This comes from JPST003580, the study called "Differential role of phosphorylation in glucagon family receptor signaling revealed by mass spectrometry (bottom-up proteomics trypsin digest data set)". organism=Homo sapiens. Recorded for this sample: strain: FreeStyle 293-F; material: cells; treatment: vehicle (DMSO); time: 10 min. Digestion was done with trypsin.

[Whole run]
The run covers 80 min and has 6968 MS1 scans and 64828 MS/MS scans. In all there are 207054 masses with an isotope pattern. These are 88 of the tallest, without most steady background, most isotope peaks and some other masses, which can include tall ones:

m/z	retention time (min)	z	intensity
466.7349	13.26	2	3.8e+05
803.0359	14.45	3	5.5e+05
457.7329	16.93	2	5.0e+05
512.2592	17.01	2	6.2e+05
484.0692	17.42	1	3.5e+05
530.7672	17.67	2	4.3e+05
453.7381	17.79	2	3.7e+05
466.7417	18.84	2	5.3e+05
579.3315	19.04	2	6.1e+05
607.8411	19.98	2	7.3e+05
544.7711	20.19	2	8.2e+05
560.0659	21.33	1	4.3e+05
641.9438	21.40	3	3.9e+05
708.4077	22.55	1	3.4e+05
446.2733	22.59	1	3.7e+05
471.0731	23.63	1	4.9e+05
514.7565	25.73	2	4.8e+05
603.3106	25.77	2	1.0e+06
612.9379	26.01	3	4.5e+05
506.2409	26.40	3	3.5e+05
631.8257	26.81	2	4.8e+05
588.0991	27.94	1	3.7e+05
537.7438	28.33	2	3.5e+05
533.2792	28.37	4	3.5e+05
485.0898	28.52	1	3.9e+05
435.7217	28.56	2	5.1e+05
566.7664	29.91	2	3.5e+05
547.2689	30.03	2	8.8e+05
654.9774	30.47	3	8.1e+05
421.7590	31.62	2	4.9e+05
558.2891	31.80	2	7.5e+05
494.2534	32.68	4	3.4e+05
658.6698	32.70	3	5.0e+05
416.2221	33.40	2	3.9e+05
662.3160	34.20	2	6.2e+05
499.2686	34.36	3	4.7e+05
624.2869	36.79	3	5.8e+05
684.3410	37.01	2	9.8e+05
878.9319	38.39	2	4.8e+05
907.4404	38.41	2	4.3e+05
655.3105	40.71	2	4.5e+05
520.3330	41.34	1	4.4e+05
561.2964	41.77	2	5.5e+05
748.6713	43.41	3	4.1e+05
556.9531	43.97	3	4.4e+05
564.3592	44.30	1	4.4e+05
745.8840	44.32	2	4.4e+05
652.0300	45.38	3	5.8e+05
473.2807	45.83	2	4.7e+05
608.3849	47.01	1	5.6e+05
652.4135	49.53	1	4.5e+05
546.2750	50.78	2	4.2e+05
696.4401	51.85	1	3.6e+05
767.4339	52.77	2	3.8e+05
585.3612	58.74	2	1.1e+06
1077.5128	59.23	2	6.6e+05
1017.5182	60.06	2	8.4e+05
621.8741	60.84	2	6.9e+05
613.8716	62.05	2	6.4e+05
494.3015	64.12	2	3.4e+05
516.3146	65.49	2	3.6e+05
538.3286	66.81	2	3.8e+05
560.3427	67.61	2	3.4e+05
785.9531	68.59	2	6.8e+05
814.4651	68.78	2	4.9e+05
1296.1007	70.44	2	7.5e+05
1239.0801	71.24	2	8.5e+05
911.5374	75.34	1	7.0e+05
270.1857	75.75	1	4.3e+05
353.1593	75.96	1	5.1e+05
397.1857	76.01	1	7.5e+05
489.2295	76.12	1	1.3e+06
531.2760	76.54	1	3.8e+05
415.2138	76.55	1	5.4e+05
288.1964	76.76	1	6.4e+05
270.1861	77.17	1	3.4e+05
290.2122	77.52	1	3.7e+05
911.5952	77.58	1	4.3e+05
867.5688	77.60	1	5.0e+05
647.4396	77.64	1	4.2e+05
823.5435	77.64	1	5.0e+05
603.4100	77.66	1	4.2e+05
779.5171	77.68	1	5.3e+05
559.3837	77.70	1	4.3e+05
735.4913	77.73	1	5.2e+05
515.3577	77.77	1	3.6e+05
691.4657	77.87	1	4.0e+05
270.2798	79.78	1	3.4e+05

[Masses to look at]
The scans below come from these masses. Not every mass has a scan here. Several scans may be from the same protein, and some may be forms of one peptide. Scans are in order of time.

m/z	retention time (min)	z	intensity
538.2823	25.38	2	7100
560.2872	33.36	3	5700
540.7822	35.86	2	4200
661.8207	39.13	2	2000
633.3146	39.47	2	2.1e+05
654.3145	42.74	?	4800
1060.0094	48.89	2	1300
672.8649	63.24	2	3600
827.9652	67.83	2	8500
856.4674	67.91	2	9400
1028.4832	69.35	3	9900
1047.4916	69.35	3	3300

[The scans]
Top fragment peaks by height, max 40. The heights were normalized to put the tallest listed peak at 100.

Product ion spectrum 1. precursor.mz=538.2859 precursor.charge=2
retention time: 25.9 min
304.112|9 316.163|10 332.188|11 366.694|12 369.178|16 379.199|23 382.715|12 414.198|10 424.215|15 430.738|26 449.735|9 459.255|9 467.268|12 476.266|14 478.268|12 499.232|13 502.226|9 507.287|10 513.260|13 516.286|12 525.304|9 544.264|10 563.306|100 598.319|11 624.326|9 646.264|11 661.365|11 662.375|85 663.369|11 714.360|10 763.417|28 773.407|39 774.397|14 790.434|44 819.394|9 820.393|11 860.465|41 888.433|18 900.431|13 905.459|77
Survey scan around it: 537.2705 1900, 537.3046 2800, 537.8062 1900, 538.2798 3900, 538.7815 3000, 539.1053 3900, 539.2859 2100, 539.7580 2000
Candidate: [+57.0215]-LDQVSSEIK
Est. probability: 85%
Source protein: Very-long-chain 3-oxoacyl-CoA reductase (HSD17B12, Q53GQ0)
Matched peaks:
| m/z | ion |
|---|---|
| 304.11 | internal SSE |
| 414.20 | b3+ |
| 476.27 | y4+ |
| 513.26 | b4+ |
| 563.31 | y5+ |
| 662.38 | y6+ |
| 773.41 | y7-NH3+ |
| 790.43 | y7+ |
| 888.43 | y8-NH3+ |
| 905.46 | y8+ |

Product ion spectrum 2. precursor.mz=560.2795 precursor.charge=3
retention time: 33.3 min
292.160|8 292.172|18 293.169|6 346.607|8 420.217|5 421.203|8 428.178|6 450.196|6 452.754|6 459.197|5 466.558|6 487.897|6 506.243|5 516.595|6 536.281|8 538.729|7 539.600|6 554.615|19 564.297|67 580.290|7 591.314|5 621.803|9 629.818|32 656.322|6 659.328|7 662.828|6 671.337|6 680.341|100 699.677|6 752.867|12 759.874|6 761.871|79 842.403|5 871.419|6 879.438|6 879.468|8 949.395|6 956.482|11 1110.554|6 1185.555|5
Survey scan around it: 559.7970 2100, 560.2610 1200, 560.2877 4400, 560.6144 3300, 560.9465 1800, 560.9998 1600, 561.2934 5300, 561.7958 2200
Candidate: [+57.0215]-VYTMGPPREELSSR
Est. probability: 40%
Matched peaks:
| m/z | ion |
|---|---|
| 292.17 | a2+ |
| 420.22 | y11+++ |
| 564.30 | y10++ |
| 591.31 | y5+ |
| 629.82 | y11++ |
| 671.34 | y12-H2O++ |
| 680.34 | y12++ |
| 752.87 | b13++ |
| 761.87 | y13++ |
| 956.48 | y8-NH3+ |
| 1110.55 | y10-NH3+ |

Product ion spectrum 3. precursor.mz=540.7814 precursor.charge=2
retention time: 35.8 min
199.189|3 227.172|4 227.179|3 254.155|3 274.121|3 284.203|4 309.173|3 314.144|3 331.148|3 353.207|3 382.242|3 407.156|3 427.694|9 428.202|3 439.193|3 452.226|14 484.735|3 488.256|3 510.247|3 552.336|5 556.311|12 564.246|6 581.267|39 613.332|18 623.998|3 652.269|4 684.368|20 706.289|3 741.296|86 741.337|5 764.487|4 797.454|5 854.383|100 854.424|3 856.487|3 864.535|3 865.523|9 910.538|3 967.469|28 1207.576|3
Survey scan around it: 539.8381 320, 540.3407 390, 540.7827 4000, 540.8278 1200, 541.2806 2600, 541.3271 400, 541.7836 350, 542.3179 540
Candidate: ILLC[+57.0215]ENYR
Est. probability: 99%
Source protein: Probable helicase with zinc finger domain (HELZ, P42694)
Matched peaks:
| m/z | ion |
|---|---|
| 227.17 | b2+ |
| 274.12 | internal LC[+57.0215] |
| 407.16 | internal ENY |
| 427.69 | y6++ |
| 452.23 | y3+ |
| 564.25 | y4-NH3+ |
| 581.27 | y4+ |
| 741.30 | y5+ |
| 854.38 | y6+ |
| 967.47 | y7+ |

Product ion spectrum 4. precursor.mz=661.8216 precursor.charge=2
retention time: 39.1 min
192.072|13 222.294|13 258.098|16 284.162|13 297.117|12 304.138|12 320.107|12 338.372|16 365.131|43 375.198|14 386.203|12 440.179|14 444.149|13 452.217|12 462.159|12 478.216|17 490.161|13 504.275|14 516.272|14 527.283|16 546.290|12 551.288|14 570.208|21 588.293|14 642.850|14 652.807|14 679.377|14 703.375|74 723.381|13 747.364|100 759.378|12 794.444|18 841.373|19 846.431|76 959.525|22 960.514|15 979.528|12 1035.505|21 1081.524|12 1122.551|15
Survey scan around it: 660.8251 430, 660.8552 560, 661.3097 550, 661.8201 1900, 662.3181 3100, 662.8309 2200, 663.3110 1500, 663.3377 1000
Candidate: DGNGYISAAE[+57.0215]LR
Est. probability: 35%
Source protein: Calmodulin-1 (CALM1, P0DP23), if the peptide is right
Matched peaks:
| m/z | ion |
|---|---|
| 490.16 | b5-NH3+ |
| 652.81 | prec-H2O++ |
| 703.38 | y6+ |
| 979.53 | y8+ |

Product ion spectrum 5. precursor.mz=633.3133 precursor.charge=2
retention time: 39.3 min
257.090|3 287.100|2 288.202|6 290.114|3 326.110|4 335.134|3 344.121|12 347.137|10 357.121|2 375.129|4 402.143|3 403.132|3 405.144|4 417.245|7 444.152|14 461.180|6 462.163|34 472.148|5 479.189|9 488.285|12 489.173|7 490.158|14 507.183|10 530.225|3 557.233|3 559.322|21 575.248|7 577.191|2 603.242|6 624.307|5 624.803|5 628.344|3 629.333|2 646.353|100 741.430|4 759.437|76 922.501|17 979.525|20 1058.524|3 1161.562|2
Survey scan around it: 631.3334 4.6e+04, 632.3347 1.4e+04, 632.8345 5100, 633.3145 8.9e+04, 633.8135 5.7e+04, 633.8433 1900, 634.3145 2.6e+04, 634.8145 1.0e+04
Candidate: DGNGYISAAELR
Est. probability: 99%
Source protein: Calmodulin-1 (CALM1, P0DP23)
Matched peaks:
| m/z | ion |
|---|---|
| 287.10 | b3+ |
| 288.20 | y2+ |
| 326.11 | b4-H2O+ |
| 335.13 | internal NGY |
| 344.12 | b4+ |
| 417.25 | y3+ |
| 479.19 | a5+ |
| 488.29 | y4+ |
| 489.17 | b5-H2O+ |
| 490.16 | b5-NH3+ |
| 507.18 | b5+ |
| 559.32 | y5+ |
| 603.24 | b6-NH3+ |
| 624.31 | prec-H2O++ |
| 624.80 | prec-NH3++ |
| 628.34 | y6-H2O+ |
| 629.33 | y6-NH3+ |
| 646.35 | y6+ |
| 741.43 | y7-H2O+ |
| 759.44 | y7+ |
| 922.50 | y8+ |
| 979.53 | y9+ |

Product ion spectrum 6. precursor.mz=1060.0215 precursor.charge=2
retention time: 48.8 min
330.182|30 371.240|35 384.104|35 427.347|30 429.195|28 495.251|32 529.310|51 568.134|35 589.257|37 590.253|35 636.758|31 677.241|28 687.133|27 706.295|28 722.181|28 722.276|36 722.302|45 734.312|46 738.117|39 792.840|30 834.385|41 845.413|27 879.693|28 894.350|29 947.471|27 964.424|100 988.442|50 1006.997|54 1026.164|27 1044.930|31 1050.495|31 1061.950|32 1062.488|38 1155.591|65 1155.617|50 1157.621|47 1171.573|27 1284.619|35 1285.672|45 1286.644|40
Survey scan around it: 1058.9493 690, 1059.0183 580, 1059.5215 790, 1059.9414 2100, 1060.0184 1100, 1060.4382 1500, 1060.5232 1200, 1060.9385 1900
Candidate: [+57.0215]-YIDSADLEPITSQEEPVR
Est. probability: 35%
Source protein: CTP synthase 1 (CTPS1, P17812), if the peptide is right
Matched peaks:
| m/z | ion |
|---|---|
| 371.24 | y3+ |
| 429.20 | internal ADLE |
| 589.26 | b5-H2O+ |
| 722.30 | b6+ |
| 964.42 | b8+ |
| 1155.59 | y10+ |
| 1284.62 | y11+ |

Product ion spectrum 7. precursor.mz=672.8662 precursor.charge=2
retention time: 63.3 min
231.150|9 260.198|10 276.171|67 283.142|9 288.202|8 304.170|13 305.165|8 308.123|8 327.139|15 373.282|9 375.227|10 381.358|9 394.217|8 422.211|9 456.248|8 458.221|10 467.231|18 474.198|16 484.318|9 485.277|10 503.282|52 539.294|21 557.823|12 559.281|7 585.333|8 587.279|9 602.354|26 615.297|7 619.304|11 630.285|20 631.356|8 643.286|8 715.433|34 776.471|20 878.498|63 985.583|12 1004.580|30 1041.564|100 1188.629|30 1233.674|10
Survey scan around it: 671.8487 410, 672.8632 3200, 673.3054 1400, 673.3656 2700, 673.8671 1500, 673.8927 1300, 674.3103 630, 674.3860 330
Candidate: [+57.0215]-VFYYLVQDLK
Est. probability: 90%
Source protein: Protein mago nashi homolog 2 (MAGOHB, Q96A72) (or a close relative)
Matched peaks:
| m/z | ion |
|---|---|
| 260.20 | y2+ |
| 276.17 | a2+ |
| 304.17 | b2+ |
| 375.23 | y3+ |
| 456.25 | internal LVQD |
| 467.23 | b3+ |
| 485.28 | y4-H2O+ |
| 503.28 | y4+ |
| 585.33 | y5-NH3+ |
| 602.35 | y5+ |
| 630.29 | b4+ |
| 715.43 | y6+ |
| 878.50 | y7+ |
| 1041.56 | y8+ |
| 1188.63 | y9+ |

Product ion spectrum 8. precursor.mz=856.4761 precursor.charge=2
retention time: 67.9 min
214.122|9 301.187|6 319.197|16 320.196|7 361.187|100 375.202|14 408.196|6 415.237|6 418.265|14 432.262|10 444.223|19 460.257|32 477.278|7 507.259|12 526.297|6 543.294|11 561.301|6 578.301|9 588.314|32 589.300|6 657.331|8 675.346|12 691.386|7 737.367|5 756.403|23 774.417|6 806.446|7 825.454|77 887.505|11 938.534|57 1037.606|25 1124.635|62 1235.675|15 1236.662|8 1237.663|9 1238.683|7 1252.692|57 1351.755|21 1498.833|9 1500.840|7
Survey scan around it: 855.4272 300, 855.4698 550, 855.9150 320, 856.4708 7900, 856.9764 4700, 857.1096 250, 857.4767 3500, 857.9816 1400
Candidate: [+57.0215]-GVFVQSVLPYFVATK
Est. probability: 70%
Source protein: Very-long-chain 3-oxoacyl-CoA reductase (HSD17B12, Q53GQ0), if the peptide is right
Matched peaks:
| m/z | ion |
|---|---|
| 214.12 | b2+ |
| 301.19 | y3-H2O+ |
| 319.20 | y3+ |
| 361.19 | b3+ |
| 375.20 | internal FVQ |
| 418.27 | y4+ |
| 432.26 | a4+ |
| 460.26 | b4+ |
| 507.26 | internal PYFV |
| 578.30 | internal PYFVA |
| 588.31 | b5+ |
| 657.33 | b6-H2O+ |
| 675.35 | b6+ |
| 756.40 | b7-H2O+ |
| 774.42 | b7+ |
| 825.45 | y7+ |
| 887.51 | b8+ |
| 938.53 | y8+ |
| 1037.61 | y9+ |
| 1124.64 | y10+ |
| 1235.68 | y11-NH3+ |
| 1252.69 | y11+ |
| 1351.76 | y12+ |
| 1498.83 | y13+ |

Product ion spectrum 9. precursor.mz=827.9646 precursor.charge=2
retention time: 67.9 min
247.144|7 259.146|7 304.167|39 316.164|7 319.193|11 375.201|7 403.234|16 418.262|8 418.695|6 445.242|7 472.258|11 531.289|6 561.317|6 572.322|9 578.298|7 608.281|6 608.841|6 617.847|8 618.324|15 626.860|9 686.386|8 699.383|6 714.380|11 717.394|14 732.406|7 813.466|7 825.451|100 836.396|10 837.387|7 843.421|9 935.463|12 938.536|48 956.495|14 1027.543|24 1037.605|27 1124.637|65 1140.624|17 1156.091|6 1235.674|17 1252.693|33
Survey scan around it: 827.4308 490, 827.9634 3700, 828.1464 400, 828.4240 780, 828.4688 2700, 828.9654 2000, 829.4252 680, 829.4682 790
Candidate: GVFVQSVLPYFVATK
Est. probability: 99%
Source protein: Very-long-chain 3-oxoacyl-CoA reductase (HSD17B12, Q53GQ0)
Matched peaks:
| m/z | ion |
|---|---|
| 247.14 | internal VF |
| 304.17 | b3+ |
| 375.20 | internal FVQ |
| 403.23 | b4+ |
| 418.26 | y4+ |
| 531.29 | b5+ |
| 578.30 | internal PYFVA |
| 617.85 | y11-H2O++ |
| 618.32 | b6+ |
| 699.38 | b7-H2O+ |
| 717.39 | b7+ |
| 825.45 | y7+ |
| 938.54 | y8+ |
| 1037.61 | y9+ |
| 1124.64 | y10+ |
| 1235.67 | y11-NH3+ |
| 1252.69 | y11+ |

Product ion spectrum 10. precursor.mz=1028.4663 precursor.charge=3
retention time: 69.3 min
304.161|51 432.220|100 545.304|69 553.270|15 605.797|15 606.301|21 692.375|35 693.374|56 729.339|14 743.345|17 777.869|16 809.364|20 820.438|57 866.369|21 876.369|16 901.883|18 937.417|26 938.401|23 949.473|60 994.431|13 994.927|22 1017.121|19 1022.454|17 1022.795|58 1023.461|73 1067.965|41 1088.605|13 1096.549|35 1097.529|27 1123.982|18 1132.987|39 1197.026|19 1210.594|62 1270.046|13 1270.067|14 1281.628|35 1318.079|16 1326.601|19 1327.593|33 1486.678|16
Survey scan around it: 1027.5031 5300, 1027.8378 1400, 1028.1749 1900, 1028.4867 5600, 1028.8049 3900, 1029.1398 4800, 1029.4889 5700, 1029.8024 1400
Candidate: FTLDC[+57.0215]THPVEDGIMDAANFEQFLQER
Est. probability: 90%
Source protein: Large ribosomal subunit protein eL22 (RPL22, P35268)
Matched peaks:
| m/z | ion |
|---|---|
| 304.16 | y2+ |
| 432.22 | y3+ |
| 545.30 | y4+ |
| 605.80 | y9++ |
| 606.30 | y9++ 13C |
| 692.38 | y5+ |
| 743.35 | b13++ |
| 820.44 | y6+ |
| 866.37 | b15++ |
| 901.88 | b16++ |
| 937.42 | b17++ |
| 949.47 | y7+ |
| 994.43 | b18++ |
| 994.93 | b18++ 13C |
| 1022.45 | prec-H2O+++ |
| 1022.80 | prec-NH3+++ |
| 1067.97 | b19++ |
| 1096.55 | y8+ |
| 1123.98 | b20-NH3++ |
| 1210.59 | y9+ |
| 1270.05 | b22++ |
| 1281.63 | y10+ |
| 1318.08 | b23-NH3++ |
| 1326.60 | b23++ |

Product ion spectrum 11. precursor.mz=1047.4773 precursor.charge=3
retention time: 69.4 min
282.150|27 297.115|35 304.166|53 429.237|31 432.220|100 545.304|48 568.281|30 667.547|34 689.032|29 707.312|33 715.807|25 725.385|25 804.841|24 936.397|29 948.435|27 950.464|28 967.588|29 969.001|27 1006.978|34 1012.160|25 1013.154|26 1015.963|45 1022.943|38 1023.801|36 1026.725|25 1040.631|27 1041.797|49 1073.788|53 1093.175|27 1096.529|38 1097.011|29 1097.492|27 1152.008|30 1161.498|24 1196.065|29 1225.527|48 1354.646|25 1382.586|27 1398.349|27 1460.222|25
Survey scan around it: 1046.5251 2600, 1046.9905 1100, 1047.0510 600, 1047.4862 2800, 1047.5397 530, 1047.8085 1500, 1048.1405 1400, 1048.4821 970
Candidate: no peptide assigned

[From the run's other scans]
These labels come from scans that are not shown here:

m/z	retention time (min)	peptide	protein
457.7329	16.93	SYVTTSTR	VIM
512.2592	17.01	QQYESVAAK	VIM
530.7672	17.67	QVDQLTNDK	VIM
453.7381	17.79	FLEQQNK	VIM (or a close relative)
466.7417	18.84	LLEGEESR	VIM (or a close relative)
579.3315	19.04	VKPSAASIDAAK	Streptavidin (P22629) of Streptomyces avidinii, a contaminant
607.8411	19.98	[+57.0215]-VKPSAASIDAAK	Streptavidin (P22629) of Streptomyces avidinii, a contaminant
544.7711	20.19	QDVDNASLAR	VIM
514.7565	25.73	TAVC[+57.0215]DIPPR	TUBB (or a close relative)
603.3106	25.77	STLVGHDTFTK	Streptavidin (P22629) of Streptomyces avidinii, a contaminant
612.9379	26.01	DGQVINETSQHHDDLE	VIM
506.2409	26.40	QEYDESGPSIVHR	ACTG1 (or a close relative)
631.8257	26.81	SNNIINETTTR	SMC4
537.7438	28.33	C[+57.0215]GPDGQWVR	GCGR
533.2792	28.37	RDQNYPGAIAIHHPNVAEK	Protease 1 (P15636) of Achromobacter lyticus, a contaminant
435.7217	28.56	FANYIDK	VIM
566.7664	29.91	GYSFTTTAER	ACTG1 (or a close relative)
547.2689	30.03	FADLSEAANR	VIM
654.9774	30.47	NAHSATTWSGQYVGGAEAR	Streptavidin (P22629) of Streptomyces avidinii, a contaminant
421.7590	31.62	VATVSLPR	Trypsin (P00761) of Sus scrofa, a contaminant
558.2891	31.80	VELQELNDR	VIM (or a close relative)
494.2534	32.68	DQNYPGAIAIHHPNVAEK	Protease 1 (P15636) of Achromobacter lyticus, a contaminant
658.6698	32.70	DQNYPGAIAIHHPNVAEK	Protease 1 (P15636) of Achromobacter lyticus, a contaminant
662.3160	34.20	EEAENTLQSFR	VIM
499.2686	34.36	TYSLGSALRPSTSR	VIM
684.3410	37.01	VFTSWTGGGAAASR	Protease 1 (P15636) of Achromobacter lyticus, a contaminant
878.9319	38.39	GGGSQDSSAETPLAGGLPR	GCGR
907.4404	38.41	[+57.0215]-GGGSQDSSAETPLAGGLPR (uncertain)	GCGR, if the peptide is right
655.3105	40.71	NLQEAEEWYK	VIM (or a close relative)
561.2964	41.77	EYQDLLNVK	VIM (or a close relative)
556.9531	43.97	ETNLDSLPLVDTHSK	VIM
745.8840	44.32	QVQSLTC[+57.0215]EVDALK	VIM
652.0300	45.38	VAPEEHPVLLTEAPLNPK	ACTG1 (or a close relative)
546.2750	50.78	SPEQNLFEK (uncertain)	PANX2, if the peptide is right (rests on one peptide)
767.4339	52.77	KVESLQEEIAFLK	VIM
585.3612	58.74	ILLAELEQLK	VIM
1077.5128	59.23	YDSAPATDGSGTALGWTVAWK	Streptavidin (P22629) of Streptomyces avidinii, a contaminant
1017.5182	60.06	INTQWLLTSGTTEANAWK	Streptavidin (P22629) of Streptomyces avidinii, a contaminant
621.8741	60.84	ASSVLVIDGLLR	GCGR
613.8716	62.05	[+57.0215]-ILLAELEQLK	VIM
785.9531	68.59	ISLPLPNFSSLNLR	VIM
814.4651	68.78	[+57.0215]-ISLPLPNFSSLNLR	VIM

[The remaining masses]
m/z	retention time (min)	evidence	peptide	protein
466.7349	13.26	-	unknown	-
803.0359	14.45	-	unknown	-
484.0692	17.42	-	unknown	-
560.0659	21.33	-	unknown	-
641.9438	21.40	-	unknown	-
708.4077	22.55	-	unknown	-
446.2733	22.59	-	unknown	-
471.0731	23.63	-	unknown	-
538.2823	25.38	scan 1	[+57.0215]-LDQVSSEIK	HSD17B12
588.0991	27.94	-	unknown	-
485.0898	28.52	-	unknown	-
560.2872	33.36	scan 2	[+57.0215]-VYTMGPPREELSSR (only a guess)	-
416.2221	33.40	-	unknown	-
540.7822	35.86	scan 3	ILLC[+57.0215]ENYR	HELZ
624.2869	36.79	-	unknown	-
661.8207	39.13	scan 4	DGNGYISAAE[+57.0215]LR (only a guess)	CALM1, if the peptide is right
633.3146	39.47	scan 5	DGNGYISAAELR	CALM1
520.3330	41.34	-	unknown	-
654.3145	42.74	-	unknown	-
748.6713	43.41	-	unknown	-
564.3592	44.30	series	probably an ethoxylated polymer, one of a series 44.026 Da apart in neutral mass	-
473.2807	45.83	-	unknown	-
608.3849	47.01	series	probably an ethoxylated polymer, one of a series 44.026 Da apart in neutral mass	-
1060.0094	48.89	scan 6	[+57.0215]-YIDSADLEPITSQEEPVR (only a guess)	CTPS1, if the peptide is right
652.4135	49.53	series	probably an ethoxylated polymer, one of a series 44.026 Da apart in neutral mass	-
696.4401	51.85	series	probably an ethoxylated polymer, one of a series 44.026 Da apart in neutral mass	-
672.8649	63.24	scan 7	[+57.0215]-VFYYLVQDLK	MAGOHB (or a close relative)
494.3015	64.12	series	probably an ethoxylated polymer, one of a series 44.026 Da apart in neutral mass	-
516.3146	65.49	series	probably an ethoxylated polymer, one of a series 44.026 Da apart in neutral mass	-
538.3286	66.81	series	probably an ethoxylated polymer, one of a series 44.026 Da apart in neutral mass	-
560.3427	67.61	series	probably an ethoxylated polymer, one of a series 44.026 Da apart in neutral mass	-
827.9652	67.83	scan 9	GVFVQSVLPYFVATK	HSD17B12
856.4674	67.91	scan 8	[+57.0215]-GVFVQSVLPYFVATK (uncertain)	HSD17B12, if the peptide is right
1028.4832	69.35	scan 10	FTLDC[+57.0215]THPVEDGIMDAANFEQFLQER	RPL22
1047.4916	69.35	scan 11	unknown	-
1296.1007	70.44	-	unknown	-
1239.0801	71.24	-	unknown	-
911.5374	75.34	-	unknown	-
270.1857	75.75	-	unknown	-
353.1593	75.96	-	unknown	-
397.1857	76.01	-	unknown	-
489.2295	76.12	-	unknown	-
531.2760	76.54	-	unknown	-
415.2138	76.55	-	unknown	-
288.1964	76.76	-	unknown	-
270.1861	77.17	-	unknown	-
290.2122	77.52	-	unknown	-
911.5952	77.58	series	probably an ethoxylated polymer, one of a series 44.026 Da apart in neutral mass	-
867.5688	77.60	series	probably an ethoxylated polymer, one of a series 44.026 Da apart in neutral mass	-
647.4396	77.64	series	probably an ethoxylated polymer, one of a series 44.026 Da apart in neutral mass	-
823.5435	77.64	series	probably an ethoxylated polymer, one of a series 44.026 Da apart in neutral mass	-
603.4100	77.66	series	probably an ethoxylated polymer, one of a series 44.026 Da apart in neutral mass	-
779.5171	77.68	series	probably an ethoxylated polymer, one of a series 44.026 Da apart in neutral mass	-
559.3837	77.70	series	probably an ethoxylated polymer, one of a series 44.026 Da apart in neutral mass	-
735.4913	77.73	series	probably an ethoxylated polymer, one of a series 44.026 Da apart in neutral mass	-
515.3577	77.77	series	probably an ethoxylated polymer, one of a series 44.026 Da apart in neutral mass	-
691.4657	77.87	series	probably an ethoxylated polymer, one of a series 44.026 Da apart in neutral mass	-
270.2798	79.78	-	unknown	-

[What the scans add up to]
- Scans 1 and 9: 2 peptides of Very-long-chain 3-oxoacyl-CoA reductase (HSD17B12, Q53GQ0). These scans cover residues 87-95 and 224-238 of its 312 residues. Scan 8 may belong here too.